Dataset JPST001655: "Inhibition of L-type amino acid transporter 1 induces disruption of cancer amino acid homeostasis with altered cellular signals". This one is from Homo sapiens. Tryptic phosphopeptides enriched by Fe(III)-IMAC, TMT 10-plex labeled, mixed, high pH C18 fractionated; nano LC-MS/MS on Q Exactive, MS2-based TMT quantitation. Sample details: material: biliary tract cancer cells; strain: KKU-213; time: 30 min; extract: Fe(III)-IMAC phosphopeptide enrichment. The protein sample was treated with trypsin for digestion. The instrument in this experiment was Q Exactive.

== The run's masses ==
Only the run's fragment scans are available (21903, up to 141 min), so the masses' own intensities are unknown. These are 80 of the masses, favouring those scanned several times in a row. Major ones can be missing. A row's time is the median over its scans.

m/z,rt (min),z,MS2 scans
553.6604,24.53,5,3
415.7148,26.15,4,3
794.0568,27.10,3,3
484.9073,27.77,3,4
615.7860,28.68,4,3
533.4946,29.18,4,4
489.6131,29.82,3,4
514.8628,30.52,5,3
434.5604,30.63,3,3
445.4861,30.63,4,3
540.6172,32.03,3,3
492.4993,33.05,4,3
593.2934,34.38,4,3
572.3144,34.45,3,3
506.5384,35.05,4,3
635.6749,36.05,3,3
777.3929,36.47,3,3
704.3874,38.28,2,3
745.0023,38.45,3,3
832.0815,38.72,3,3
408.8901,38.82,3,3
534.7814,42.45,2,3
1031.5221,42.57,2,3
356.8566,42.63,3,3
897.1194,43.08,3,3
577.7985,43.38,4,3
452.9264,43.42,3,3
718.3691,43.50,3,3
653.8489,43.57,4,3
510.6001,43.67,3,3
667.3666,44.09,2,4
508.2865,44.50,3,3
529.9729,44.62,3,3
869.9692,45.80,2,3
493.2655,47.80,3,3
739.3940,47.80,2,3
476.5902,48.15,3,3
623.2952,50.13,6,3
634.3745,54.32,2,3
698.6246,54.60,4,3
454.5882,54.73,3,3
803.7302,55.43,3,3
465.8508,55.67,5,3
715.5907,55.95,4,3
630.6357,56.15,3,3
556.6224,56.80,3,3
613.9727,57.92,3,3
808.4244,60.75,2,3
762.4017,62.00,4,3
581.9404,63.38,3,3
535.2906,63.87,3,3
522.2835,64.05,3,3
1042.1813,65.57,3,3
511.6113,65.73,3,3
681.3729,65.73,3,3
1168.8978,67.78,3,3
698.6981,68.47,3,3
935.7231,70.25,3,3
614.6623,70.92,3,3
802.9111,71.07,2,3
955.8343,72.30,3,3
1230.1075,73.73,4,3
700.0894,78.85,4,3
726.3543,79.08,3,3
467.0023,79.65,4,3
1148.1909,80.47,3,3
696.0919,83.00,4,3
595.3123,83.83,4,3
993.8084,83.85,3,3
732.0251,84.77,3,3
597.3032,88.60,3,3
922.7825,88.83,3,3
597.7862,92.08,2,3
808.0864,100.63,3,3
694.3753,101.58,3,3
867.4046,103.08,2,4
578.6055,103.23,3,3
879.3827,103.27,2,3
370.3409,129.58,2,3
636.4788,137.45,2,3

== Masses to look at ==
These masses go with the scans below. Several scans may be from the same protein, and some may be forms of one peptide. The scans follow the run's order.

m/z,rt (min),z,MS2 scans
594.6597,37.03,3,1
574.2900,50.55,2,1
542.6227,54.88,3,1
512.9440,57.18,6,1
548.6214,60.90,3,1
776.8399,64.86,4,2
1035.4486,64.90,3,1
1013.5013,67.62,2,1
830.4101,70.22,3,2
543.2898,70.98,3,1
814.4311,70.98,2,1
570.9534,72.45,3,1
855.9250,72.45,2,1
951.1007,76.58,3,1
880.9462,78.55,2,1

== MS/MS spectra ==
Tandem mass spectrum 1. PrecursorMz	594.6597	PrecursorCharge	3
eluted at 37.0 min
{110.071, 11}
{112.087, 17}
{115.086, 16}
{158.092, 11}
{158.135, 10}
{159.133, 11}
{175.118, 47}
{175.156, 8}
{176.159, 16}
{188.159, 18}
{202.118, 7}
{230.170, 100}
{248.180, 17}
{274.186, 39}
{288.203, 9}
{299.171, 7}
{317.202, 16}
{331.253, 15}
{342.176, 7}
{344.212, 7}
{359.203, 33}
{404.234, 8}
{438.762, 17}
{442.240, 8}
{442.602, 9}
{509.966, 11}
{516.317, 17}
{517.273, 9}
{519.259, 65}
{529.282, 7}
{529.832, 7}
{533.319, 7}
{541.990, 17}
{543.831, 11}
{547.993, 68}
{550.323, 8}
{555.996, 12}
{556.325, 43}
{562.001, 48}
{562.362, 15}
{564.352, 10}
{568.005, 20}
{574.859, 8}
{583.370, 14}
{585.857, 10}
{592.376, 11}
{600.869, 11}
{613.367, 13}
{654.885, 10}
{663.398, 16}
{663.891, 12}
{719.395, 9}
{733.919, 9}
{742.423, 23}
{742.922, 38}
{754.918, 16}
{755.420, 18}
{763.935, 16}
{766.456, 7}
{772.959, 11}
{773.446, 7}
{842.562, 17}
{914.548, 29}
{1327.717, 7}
Interpreted peaks: 175.12 = y1, 359.20 = y3, 317.20 = b1, 404.23 = b2, 519.26 = b3, 438.76 = b4++, 543.83 = b6++, 158.09 = y1-NH3, 342.18 = y3-NH3, 442.24 = y4-H3PO4, 583.37 = y8-H3PO4++, 613.37 = b7-NH3++, 663.40 = b8-H3PO4++, 562.00 = precursor-H3PO4+++, 112.09 = immonium R-NH3, 230.17 = tag ion
Candidate: (tmt)-SSDK(tmt)PIRT(ph)PSR
Conf.: confident
Source protein: Endophilin-A2 (SH3GL1, Q99961)

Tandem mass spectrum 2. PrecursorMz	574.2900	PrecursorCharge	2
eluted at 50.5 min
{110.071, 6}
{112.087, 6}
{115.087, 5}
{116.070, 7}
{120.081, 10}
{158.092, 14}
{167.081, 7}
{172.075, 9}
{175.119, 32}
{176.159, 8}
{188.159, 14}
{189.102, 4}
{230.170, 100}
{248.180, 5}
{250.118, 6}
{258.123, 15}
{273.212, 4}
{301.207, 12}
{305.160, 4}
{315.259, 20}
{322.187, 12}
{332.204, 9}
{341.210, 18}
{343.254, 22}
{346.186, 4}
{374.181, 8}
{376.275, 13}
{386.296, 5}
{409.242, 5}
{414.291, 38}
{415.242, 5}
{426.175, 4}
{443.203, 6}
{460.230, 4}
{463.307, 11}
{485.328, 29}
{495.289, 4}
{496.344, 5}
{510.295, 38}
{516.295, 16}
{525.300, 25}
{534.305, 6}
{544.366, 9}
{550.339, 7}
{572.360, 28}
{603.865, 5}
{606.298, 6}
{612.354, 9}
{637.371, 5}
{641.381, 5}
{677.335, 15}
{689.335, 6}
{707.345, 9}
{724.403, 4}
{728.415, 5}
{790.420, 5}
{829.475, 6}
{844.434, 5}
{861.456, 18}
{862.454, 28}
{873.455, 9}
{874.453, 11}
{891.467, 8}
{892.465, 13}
Interpreted peaks: 175.12 = y1, 322.19 = y2, 343.25 = b1, 414.29 = b2, 485.33 = b3, 572.36 = b4, 158.09 = y1-NH3, 305.16 = y2-NH3, 707.35 = y7-H3PO4, 641.38 = b5-H3PO4, 728.42 = b6-H3PO4, 315.26 = a1, 386.30 = a2, 544.37 = a4, 525.30 = precursor-H3PO4++, 112.09 = immonium R-NH3, 120.08 = immonium F, 230.17 = tag ion
Candidate: (tmt)-IAASS(ph)SFR
Conf.: tentative
Lower-ranked matches: (tmt)-IAASSS(ph)FR (tentative)
The peaks do not settle the modification site.
Source protein: Endophilin-A2 (SH3GL1, Q99961)

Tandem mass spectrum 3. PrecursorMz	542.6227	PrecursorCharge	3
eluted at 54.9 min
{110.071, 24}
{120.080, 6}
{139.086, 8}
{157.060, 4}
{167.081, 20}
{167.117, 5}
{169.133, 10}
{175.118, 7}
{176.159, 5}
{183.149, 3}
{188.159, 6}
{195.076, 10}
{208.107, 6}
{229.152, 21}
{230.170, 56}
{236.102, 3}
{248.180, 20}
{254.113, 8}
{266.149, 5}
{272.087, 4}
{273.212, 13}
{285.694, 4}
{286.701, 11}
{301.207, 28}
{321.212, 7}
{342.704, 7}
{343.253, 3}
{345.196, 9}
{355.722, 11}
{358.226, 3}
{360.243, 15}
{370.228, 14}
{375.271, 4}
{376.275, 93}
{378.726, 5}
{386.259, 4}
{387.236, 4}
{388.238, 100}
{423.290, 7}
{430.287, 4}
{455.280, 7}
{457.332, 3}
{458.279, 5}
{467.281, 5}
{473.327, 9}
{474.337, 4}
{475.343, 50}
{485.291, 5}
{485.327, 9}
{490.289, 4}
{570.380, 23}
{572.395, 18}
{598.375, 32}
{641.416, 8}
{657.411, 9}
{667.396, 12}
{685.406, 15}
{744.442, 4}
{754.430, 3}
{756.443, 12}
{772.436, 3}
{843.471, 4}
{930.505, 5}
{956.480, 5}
Interpreted peaks: 376.28 = y1, 475.34 = y2, 572.40 = y3, 286.70 = y3++, 301.21 = b1, 388.24 = b2, 485.29 = b3, 598.38 = b4, 685.41 = b5, 772.44 = b6, 457.33 = y2-H2O, 641.42 = y4-H3PO4, 321.21 = y4-H3PO4++, 756.44 = y5-H3PO4, 378.73 = y5-H3PO4++, 843.47 = y6-H3PO4, 930.51 = y7-H3PO4, 370.23 = b2-H2O, 467.28 = b3-H2O, 667.40 = b5-H2O, 754.43 = b6-H2O, 956.48 = b8-H3PO4, 273.21 = a1, 360.24 = a2, 570.38 = a4, 657.41 = a5, 744.44 = a6, 230.17 = tag ion
Candidate: (tmt)-ASPLSSDS(ph)PVK(tmt)
Conf.: confident
Source protein: C2 domain-containing protein 2 (C2CD2, Q9Y426)

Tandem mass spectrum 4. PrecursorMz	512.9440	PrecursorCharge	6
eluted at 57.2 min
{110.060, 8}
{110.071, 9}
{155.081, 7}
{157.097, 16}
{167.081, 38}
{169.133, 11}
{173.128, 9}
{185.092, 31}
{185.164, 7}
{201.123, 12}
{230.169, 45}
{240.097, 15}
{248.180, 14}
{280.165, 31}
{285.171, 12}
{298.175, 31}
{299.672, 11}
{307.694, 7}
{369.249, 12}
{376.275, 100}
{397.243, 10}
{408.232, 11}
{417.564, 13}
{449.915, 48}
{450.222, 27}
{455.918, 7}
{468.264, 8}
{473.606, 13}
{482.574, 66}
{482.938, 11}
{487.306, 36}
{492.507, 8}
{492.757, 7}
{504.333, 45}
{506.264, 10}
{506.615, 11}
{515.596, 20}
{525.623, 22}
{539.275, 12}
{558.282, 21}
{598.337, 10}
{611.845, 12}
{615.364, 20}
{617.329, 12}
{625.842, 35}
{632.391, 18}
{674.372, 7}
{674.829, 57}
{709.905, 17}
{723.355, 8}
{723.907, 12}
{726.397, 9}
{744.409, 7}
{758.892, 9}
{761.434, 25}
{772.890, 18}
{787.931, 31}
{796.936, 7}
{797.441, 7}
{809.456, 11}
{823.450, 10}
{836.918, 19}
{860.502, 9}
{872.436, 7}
Interpreted peaks: 376.28 = y1, 504.33 = y2, 632.39 = y3, 761.43 = y4, 860.50 = y5, 674.83 = b9++, 450.22 = b9+++, 723.36 = b10++, 482.57 = b10+++, 772.89 = b11++, 515.60 = b11+++, 539.28 = b12+++, 836.92 = b13++, 558.28 = b13+++, 872.44 = b14++, 615.36 = y3-NH3, 744.41 = y4-NH3, 285.17 = b3-H3PO4++, 797.44 = b5-H3PO4, 625.84 = b9-H3PO4++, 674.37 = b10-H3PO4++, 723.91 = b11-H3PO4++, 787.93 = b13-H3PO4++, 823.45 = b14-H3PO4++, 157.10 = int PS-CO, 167.08 = int PS-H2O, 173.13 = int SL-CO, 185.09 = int PS, 201.12 = int SL, 280.17 = int PSL-H2O, 298.18 = int PSL, 397.24 = int PSLV, 230.17 = tag ion
Candidate: (tmt)-RNS(ph)VERPAEPVAGAATPSLVEQQK(tmt)
Conf.: confident
Source protein: Death-inducer obliterator 1 (DIDO1, Q9BTC0)

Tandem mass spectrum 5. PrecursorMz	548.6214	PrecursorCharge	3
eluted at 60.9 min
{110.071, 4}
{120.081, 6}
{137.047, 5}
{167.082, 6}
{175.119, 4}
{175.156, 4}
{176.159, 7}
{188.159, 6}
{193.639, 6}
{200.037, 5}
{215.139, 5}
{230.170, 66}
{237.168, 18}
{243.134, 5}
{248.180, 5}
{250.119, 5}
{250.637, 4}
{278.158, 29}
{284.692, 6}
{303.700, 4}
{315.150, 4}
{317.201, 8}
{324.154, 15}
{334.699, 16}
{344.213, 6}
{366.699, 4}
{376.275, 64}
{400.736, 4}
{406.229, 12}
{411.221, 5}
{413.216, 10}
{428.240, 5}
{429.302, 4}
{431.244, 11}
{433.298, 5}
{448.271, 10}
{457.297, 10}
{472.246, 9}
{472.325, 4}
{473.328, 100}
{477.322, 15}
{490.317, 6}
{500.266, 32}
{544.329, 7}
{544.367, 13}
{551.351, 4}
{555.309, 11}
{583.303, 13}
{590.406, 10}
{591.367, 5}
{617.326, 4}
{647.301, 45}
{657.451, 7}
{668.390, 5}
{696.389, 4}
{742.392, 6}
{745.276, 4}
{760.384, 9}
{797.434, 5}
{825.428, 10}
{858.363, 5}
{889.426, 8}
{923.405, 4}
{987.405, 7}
Interpreted peaks: 376.28 = y1, 473.33 = y2, 237.17 = y2++, 544.37 = y3, 657.45 = y4, 317.20 = b1, 431.24 = b2, 745.28 = b4, 858.36 = b5, 987.41 = b6, 500.27 = b3-H3PO4, 647.30 = b4-H3PO4, 760.38 = b5-H3PO4, 889.43 = b6-H3PO4, 923.41 = b6-CH4SO, 215.14 = int LE-CO, 243.13 = int LE, 411.22 = int ELAP, 230.17 = tag ion
Candidate: (tmt)-SNS(ph)M(ox)LELAPK(tmt)
Conf.: confident
Source protein: Cingulin (CGN, Q9P2M7)

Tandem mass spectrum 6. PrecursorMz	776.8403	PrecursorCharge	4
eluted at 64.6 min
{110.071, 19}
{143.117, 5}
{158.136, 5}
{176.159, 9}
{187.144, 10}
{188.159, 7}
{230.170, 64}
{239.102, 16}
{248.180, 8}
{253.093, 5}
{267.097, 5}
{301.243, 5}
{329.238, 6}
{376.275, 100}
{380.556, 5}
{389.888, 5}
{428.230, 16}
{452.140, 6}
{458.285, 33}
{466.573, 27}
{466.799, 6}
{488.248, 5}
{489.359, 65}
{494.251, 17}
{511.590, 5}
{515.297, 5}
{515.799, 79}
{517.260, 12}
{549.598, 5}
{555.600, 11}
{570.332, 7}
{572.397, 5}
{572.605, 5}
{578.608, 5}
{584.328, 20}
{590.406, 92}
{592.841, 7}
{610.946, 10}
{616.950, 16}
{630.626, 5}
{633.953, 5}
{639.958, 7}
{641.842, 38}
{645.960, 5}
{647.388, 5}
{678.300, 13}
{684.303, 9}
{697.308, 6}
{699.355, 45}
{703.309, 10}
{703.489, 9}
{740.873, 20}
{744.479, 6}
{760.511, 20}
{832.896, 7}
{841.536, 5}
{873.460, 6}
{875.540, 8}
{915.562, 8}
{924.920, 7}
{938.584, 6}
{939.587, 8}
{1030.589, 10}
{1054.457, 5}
Interpreted peaks: 376.28 = y1, 489.36 = y2, 590.41 = y3, 703.49 = y4, 760.51 = y5, 875.54 = y6, 329.24 = b1, 915.56 = b5, 458.29 = b5++, 1030.59 = b6, 515.80 = b6++, 584.33 = b7++, 389.89 = b7+++, 641.84 = b8++, 428.23 = b8+++, 699.36 = b9++, 466.57 = b9+++, 572.40 = y3-H2O, 740.87 = b10-H3PO4++, 301.24 = a1, 253.09 = int DH, 110.07 = immonium H, 230.17 = tag ion
Candidate: (tmt)-VK(tmt)GGDDHDDT(ph)S(ph)DS(ph)DSDGLTLK(tmt)
Conf.: doubtful
Lower-ranked matches: (tmt)-VK(tmt)GGDDHDDT(ph)SDS(ph)DS(ph)DGLTLK(tmt) (doubtful); (tmt)-VK(tmt)GGDDHDDT(ph)S(ph)DSDS(ph)DGLTLK(tmt) (doubtful); (tmt)-VK(tmt)GGDDHDDTS(ph)DS(ph)DS(ph)DGLTLK(tmt) (doubtful)
The peaks do not settle the modification site.
Source protein: Death-inducer obliterator 1 (DIDO1, Q9BTC0)

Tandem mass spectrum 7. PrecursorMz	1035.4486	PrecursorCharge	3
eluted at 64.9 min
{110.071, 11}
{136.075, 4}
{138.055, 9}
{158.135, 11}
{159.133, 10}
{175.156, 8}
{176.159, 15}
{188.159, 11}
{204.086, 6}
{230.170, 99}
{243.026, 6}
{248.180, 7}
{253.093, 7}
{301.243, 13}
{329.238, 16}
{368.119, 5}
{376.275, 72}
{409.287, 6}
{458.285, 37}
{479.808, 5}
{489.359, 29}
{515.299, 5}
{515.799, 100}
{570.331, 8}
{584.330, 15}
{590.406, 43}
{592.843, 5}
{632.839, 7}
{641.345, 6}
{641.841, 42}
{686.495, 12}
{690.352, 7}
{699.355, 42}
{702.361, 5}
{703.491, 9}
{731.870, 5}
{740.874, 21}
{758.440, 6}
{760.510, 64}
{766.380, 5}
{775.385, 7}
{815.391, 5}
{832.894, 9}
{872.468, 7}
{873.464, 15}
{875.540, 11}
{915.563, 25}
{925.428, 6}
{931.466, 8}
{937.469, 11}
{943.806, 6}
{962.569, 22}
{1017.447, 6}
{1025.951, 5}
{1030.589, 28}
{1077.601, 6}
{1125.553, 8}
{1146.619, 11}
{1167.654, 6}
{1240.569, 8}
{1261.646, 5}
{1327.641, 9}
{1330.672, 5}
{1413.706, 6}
Interpreted peaks: 376.28 = y1, 489.36 = y2, 590.41 = y3, 703.49 = y4, 760.51 = y5, 875.54 = y6, 962.57 = y7, 1077.60 = y8, 329.24 = b1, 686.50 = b2, 915.56 = b5, 458.29 = b5++, 1030.59 = b6, 515.80 = b6++, 1167.65 = b7, 584.33 = b7++, 641.84 = b8++, 699.36 = b9++, 1146.62 = y9-H3PO4, 1261.65 = y10-H3PO4, 632.84 = b8-H2O++, 690.35 = b9-H2O++, 740.87 = b10-H3PO4++, 301.24 = a1, 253.09 = int DH, 368.12 = int DDH, 110.07 = immonium H, 230.17 = tag ion
Candidate: (tmt)-VK(tmt)GGDDHDDT(ph)S(ph)DS(ph)DSDGLTLK(tmt)
Conf.: confident
Source protein: Death-inducer obliterator 1 (DIDO1, Q9BTC0)

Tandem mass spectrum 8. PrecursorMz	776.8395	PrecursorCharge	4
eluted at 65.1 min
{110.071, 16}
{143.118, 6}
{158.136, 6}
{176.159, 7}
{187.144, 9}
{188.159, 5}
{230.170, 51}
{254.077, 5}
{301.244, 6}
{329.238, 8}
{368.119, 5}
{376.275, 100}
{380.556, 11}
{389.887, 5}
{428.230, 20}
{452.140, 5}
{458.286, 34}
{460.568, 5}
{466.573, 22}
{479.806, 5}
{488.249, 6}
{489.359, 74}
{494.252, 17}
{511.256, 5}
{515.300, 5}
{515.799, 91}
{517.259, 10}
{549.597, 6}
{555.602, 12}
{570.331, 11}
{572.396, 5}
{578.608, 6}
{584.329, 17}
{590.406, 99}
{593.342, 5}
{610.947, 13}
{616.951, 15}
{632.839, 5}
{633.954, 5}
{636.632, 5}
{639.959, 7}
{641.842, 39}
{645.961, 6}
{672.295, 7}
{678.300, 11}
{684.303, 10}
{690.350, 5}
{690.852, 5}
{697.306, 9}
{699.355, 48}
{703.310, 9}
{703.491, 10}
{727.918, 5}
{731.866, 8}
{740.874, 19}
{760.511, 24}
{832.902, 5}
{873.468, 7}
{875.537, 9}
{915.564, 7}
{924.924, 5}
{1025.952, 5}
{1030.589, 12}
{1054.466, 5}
Interpreted peaks: 376.28 = y1, 489.36 = y2, 590.41 = y3, 703.49 = y4, 760.51 = y5, 875.54 = y6, 329.24 = b1, 915.56 = b5, 458.29 = b5++, 1030.59 = b6, 515.80 = b6++, 584.33 = b7++, 389.89 = b7+++, 641.84 = b8++, 428.23 = b8+++, 699.36 = b9++, 466.57 = b9+++, 572.40 = y3-H2O, 632.84 = b8-H2O++, 690.35 = b9-H2O++, 740.87 = b10-H3PO4++, 301.24 = a1, 368.12 = int DDH, 110.07 = immonium H, 230.17 = tag ion, 690.85 = b9-H2O++ M+1
Candidate: (tmt)-VK(tmt)GGDDHDDT(ph)S(ph)DS(ph)DSDGLTLK(tmt)
Conf.: doubtful
Lower-ranked matches: (tmt)-VK(tmt)GGDDHDDT(ph)SDS(ph)DS(ph)DGLTLK(tmt) (doubtful); (tmt)-VK(tmt)GGDDHDDT(ph)S(ph)DSDS(ph)DGLTLK(tmt) (doubtful); (tmt)-VK(tmt)GGDDHDDTS(ph)DS(ph)DS(ph)DGLTLK(tmt) (doubtful)
The peaks do not settle the modification site.
Source protein: Death-inducer obliterator 1 (DIDO1, Q9BTC0)

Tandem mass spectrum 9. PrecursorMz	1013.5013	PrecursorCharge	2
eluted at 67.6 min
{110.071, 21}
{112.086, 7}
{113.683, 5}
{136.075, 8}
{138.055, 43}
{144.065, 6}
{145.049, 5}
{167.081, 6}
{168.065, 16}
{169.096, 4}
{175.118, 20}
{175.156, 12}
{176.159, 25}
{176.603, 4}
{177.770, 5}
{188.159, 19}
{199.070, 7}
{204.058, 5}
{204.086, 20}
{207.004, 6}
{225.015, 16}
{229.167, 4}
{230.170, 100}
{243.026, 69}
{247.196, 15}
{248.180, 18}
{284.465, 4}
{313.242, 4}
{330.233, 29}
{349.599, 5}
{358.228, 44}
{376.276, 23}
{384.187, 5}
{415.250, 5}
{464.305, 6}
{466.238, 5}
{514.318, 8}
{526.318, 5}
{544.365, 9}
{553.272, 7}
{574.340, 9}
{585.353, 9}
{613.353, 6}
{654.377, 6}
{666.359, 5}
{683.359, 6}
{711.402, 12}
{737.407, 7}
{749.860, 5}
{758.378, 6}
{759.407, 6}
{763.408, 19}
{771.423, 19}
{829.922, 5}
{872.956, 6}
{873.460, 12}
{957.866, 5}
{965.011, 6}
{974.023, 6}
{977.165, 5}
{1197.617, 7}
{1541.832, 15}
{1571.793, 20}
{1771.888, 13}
Interpreted peaks: 175.12 = y1, 466.24 = y4, 553.27 = y5, 666.36 = y6, 763.41 = y7, 358.23 = b1, 526.32 = b3, 654.38 = b4, 330.23 = a1, 112.09 = immonium R-NH3, 230.17 = tag ion
Candidate: (tmt)-QPAQS(ph)QNLSPLSGFSR
Conf.: tentative
Lower-ranked matches: (tmt)-QPAQSQNLS(ph)PLSGFSR (tentative)
The peaks do not settle the modification site.
Source protein: Cingulin (CGN, Q9P2M7)

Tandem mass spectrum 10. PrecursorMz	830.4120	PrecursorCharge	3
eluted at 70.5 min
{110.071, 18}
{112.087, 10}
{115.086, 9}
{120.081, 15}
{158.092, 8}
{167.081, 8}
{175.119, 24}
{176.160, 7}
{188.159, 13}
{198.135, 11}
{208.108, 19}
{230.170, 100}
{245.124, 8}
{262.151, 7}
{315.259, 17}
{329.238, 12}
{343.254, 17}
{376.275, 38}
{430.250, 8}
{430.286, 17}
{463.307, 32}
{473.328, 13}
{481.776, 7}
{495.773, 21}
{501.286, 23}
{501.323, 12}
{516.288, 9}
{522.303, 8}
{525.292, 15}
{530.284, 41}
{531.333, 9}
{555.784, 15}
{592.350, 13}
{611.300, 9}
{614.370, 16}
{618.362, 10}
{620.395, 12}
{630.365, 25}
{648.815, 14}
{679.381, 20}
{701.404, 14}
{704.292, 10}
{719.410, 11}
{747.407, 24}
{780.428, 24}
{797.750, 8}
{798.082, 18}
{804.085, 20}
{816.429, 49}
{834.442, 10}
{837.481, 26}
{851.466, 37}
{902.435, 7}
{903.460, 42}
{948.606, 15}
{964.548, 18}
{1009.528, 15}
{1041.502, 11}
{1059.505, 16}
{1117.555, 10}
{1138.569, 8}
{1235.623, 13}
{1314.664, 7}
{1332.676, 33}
Interpreted peaks: 175.12 = y1, 262.15 = y2, 522.30 = y4, 837.48 = y7, 1009.53 = y9, 1138.57 = y10, 1235.62 = y11, 1332.68 = y12, 343.25 = b1, 430.29 = b2, 531.33 = b3, 618.36 = b4, 747.41 = b5, 834.44 = b6, 495.77 = b7++, 158.09 = y1-NH3, 245.12 = y2-NH3, 719.41 = y6-NH3, 1314.66 = y12-H2O, 816.43 = b6-H2O, 530.28 = b8-H3PO4++, 315.26 = a1, 797.75 = precursor-H3PO4+++, 112.09 = immonium R-NH3, 120.08 = immonium F, 230.17 = tag ion, 798.08 = precursor-H3PO4+++ M+1
Candidate: (tmt)-ISTSESRS(ph)PPEGDTTLFLSR
Conf.: confident
Source protein: Death-inducer obliterator 1 (DIDO1, Q9BTC0)

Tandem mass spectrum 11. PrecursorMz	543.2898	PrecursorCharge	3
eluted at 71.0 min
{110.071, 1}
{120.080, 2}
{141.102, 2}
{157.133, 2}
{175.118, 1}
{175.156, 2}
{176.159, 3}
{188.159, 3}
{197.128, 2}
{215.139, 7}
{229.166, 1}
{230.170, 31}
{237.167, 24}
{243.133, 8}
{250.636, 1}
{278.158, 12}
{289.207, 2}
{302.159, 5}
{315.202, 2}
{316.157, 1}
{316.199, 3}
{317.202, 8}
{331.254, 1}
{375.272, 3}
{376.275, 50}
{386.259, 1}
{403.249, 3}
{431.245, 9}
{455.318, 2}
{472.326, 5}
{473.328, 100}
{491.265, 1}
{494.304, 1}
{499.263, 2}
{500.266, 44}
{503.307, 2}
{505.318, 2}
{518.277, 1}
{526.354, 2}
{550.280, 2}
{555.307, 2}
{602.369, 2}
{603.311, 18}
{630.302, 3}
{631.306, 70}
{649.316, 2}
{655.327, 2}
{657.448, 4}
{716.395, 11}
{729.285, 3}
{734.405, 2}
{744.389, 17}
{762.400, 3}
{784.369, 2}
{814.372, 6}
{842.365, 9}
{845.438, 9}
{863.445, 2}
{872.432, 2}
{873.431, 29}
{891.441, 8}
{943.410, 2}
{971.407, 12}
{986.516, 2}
Compared with scan 5, this peptide measures about 15.99 Da lighter. Shared peaks include that scan's b1, b2, y1, y2, y2++ and y4. Shifted by that mass: scan 5's b4 to 729.29, b5 to 842.37, b6 to 971.41.
Interpreted peaks: 376.28 = y1, 473.33 = y2, 237.17 = y2++, 657.45 = y4, 317.20 = b1, 431.25 = b2, 729.29 = b4, 842.37 = b5, 971.41 = b6, 455.32 = y2-H2O, 526.35 = y3-H2O, 500.27 = b3-H3PO4, 631.31 = b4-H3PO4, 744.39 = b5-H3PO4, 873.43 = b6-H3PO4, 986.52 = b7-H3PO4, 289.21 = a1, 403.25 = a2, 814.37 = a5, 943.41 = a6, 215.14 = int LE-CO, 243.13 = int LE, 230.17 = tag ion
Candidate: (tmt)-SNS(ph)MLELAPK(tmt)
Conf.: confident
Source protein: Cingulin (CGN, Q9P2M7)

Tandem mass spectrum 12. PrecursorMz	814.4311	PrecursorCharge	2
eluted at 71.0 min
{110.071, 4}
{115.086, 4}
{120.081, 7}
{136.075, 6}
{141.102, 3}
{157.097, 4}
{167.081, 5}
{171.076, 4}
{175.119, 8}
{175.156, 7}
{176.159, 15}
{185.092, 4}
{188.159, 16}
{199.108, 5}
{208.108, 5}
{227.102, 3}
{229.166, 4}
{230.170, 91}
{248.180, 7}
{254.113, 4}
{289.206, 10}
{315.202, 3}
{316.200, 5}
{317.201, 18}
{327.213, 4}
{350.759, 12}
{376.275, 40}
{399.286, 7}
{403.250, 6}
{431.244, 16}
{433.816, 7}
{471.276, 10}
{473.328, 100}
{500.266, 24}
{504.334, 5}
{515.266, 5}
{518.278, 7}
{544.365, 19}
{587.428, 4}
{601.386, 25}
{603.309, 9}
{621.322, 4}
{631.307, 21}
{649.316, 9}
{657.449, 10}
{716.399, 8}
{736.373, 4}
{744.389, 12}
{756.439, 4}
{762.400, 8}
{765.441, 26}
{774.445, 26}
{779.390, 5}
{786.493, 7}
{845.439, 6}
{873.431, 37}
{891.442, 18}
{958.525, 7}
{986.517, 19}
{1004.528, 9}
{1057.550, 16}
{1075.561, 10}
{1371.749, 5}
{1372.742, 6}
The same neutral mass as scan 11, in a different charge state and at about the same time. Shared peaks include that scan's b1, b2, y1, y2 and y4.
Interpreted peaks: 376.28 = y1, 473.33 = y2, 544.37 = y3, 657.45 = y4, 786.49 = y5, 317.20 = b1, 431.24 = b2, 500.27 = b3-H3PO4, 631.31 = b4-H3PO4, 744.39 = b5-H3PO4, 873.43 = b6-H3PO4, 986.52 = b7-H3PO4, 1057.55 = b8-H3PO4, 289.21 = a1, 403.25 = a2, 765.44 = precursor-H3PO4++, 230.17 = tag ion
Candidate: (tmt)-SNS(ph)MLELAPK(tmt)
Conf.: confident
Source protein: Cingulin (CGN, Q9P2M7)

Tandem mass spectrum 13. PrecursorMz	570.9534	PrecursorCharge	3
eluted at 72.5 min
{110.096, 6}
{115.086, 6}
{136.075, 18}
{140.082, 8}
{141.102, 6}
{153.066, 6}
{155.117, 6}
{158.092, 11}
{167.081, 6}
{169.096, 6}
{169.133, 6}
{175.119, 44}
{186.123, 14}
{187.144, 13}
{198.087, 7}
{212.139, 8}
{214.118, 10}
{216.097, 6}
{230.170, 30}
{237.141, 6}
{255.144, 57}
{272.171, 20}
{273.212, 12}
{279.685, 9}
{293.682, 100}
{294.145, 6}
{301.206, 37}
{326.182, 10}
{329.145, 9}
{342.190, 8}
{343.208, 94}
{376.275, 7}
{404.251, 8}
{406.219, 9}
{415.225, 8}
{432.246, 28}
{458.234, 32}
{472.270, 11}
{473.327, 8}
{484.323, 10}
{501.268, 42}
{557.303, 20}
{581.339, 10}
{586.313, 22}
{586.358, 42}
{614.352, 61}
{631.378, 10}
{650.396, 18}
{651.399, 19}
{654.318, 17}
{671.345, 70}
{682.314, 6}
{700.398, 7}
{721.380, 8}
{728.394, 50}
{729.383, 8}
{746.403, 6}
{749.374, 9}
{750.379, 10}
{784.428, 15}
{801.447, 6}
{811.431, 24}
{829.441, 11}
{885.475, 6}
Interpreted peaks: 175.12 = y1, 272.17 = y2, 343.21 = y3, 458.23 = y4, 557.30 = y5, 671.35 = y6, 784.43 = y7, 885.48 = y8, 301.21 = b1, 432.25 = b2, 158.09 = y1-NH3, 255.14 = y2-NH3, 326.18 = y3-NH3, 654.32 = y6-NH3, 501.27 = b3-H3PO4, 614.35 = b4-H3PO4, 728.39 = b5-H3PO4, 829.44 = b6-H3PO4, 273.21 = a1, 404.25 = a2, 141.10 = int AP-CO, 169.10 = int AP, 186.12 = int NV-CO, 198.09 = int NT-H2O, 214.12 = int NV, 216.10 = int NT, 329.15 = int NVD, 230.17 = tag ion
Candidate: (tmt)-AMS(ph)LNTLNVDAPR
Conf.: confident
Source protein: Kinesin light chain 3 (KLC3, Q6P597)

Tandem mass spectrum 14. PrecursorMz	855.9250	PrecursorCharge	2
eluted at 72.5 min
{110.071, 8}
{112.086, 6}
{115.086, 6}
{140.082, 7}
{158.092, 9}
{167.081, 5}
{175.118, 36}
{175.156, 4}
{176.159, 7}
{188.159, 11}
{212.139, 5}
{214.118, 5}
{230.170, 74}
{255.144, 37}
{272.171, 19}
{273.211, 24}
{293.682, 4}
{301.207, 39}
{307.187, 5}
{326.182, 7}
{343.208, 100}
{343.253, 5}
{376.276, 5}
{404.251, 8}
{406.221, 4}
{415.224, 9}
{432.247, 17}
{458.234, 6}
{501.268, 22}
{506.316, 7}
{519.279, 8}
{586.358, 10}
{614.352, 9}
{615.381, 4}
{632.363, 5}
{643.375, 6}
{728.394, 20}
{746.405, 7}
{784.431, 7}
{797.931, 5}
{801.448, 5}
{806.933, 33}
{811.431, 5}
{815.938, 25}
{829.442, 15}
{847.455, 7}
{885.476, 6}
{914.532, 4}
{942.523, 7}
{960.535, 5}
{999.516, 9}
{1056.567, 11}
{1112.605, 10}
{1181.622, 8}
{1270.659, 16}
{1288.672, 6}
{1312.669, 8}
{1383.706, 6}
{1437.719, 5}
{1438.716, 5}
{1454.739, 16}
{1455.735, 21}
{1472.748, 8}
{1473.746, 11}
The same neutral mass as scan 13, at another charge and at about the same time. The peaks in common include that scan's b1, b2, y1, y2, y3, y4, y7 and y8.
Interpreted peaks: 175.12 = y1, 272.17 = y2, 343.21 = y3, 458.23 = y4, 784.43 = y7, 885.48 = y8, 999.52 = y9, 1112.61 = y10, 301.21 = b1, 432.25 = b2, 158.09 = y1-NH3, 255.14 = y2-NH3, 326.18 = y3-NH3, 1181.62 = y11-H3PO4, 1312.67 = y12-H3PO4, 501.27 = b3-H3PO4, 614.35 = b4-H3PO4, 728.39 = b5-H3PO4, 829.44 = b6-H3PO4, 942.52 = b7-H3PO4, 1056.57 = b8-H3PO4, 1270.66 = b10-H3PO4, 273.21 = a1, 404.25 = a2, 806.93 = precursor-H3PO4++, 214.12 = int NV, 112.09 = immonium R-NH3, 230.17 = tag ion
Candidate: (tmt)-AMS(ph)LNTLNVDAPR
Conf.: fairly confident
Source protein: Kinesin light chain 3 (KLC3, Q6P597)

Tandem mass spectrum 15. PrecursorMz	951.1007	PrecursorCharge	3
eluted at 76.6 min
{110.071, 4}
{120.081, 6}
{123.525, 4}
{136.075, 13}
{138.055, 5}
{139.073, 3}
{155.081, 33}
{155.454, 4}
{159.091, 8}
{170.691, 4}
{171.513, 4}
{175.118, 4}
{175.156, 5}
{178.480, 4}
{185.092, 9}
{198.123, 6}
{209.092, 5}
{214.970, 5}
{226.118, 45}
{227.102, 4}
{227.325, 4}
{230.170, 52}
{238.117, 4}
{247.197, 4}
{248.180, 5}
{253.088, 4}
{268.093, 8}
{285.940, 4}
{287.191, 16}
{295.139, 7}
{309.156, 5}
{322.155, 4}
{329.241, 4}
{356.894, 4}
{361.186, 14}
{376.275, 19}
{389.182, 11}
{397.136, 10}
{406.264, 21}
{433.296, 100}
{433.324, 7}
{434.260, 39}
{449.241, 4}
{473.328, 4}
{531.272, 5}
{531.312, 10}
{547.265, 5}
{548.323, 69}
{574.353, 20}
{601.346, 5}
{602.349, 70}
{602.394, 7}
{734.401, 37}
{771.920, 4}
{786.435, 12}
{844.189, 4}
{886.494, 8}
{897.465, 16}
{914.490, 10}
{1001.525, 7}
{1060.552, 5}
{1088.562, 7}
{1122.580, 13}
Interpreted peaks: 376.28 = y1, 433.30 = y2, 548.32 = y3, 734.40 = y4, 897.47 = y5, 449.24 = y5++, 1122.58 = y8, 287.19 = b1, 434.26 = b2, 531.31 = b3, 602.35 = b4, 786.44 = b6, 914.49 = b7, 1001.53 = b8, 1088.56 = b9, 406.26 = a2, 574.35 = a4, 886.49 = a7, 155.08 = int PG, 185.09 = int PS, 209.09 = int EP-H2O, 226.12 = int PGA, 227.10 = int EP, 389.18 = int PGAY, 120.08 = immonium F, 136.08 = immonium Y, 159.09 = immonium W, 230.17 = tag ion
Candidate: (tmt)-GFPAPSQSST(ph)SDEEPGAYWN(deam)GK(tmt)
Conf.: fairly confident
Source protein: Cingulin (CGN, Q9P2M7)

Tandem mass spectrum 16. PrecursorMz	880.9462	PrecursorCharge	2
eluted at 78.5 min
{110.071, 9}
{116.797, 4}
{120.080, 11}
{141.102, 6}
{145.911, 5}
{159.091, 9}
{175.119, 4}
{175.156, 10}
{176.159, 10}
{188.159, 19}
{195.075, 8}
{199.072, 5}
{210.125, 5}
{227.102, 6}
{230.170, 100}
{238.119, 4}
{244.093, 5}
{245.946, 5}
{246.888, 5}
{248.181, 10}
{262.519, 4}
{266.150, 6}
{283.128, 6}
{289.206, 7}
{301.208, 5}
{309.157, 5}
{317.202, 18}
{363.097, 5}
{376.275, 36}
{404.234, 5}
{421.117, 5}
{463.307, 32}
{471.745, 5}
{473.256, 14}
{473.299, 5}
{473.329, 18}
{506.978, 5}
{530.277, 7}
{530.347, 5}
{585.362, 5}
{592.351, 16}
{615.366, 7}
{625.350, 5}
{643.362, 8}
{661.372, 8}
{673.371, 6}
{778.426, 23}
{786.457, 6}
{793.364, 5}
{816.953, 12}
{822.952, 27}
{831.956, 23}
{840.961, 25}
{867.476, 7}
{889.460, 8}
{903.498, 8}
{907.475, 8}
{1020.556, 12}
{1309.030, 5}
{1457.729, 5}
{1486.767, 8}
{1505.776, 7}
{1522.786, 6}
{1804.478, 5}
Interpreted peaks: 376.28 = y1, 463.31 = y2, 592.35 = y3, 778.43 = y4, 907.48 = y5, 1020.56 = y6, 317.20 = b1, 404.23 = b2, 889.46 = y5-H2O, 473.26 = b3-H3PO4, 530.28 = b4-H3PO4, 643.36 = b5-H3PO4, 289.21 = a1, 831.96 = precursor-H3PO4++, 159.09 = immonium W, 230.17 = tag ion
Candidate: (tmt)-SSS(ph)GLLEWESK(tmt)
Conf.: confident
Source protein: Heterogeneous nuclear ribonucleoprotein L (HNRNPL, P14866)

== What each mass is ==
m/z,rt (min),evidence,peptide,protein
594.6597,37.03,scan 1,(tmt)-SSDK(tmt)PIRT(ph)PSR,SH3GL1
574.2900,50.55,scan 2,(tmt)-IAASS(ph)SFR (site uncertain),SH3GL1
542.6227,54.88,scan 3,(tmt)-ASPLSSDS(ph)PVK(tmt),C2CD2
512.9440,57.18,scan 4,(tmt)-RNS(ph)VERPAEPVAGAATPSLVEQQK(tmt),DIDO1
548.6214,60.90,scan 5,(tmt)-SNS(ph)M(ox)LELAPK(tmt),CGN
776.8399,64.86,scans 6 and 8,(tmt)-VK(tmt)GGDDHDDT(ph)S(ph)DS(ph)DSDGLTLK(tmt) (site uncertain),DIDO1
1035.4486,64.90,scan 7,(tmt)-VK(tmt)GGDDHDDT(ph)S(ph)DS(ph)DSDGLTLK(tmt),DIDO1
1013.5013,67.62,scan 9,(tmt)-QPAQS(ph)QNLSPLSGFSR (site uncertain),CGN
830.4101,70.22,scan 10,(tmt)-ISTSESRS(ph)PPEGDTTLFLSR,DIDO1
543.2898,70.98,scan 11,(tmt)-SNS(ph)MLELAPK(tmt),CGN
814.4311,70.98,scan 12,(tmt)-SNS(ph)MLELAPK(tmt),CGN
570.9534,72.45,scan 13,(tmt)-AMS(ph)LNTLNVDAPR,KLC3
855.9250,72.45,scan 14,(tmt)-AMS(ph)LNTLNVDAPR,KLC3
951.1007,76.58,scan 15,(tmt)-GFPAPSQSST(ph)SDEEPGAYWN(deam)GK(tmt),CGN
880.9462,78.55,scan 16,(tmt)-SSS(ph)GLLEWESK(tmt),HNRNPL

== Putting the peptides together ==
- Scans 1 and 2: 2 peptides of Endophilin-A2 (SH3GL1, Q99961). These scans cover residues 283-301 of its 368 residues.
- Scans 4, 6, 7, 8 and 10: 3 peptides of Death-inducer obliterator 1 (DIDO1, Q9BTC0). These scans cover residues 142-162, 1033-1052 and 1454-1477 of its 2240 residues.
- Scans 5, 9, 11, 12 and 15: 3 peptides of Cingulin (CGN, Q9P2M7). These scans cover residues 110-131, 153-162 and 250-265 of its 1203 residues.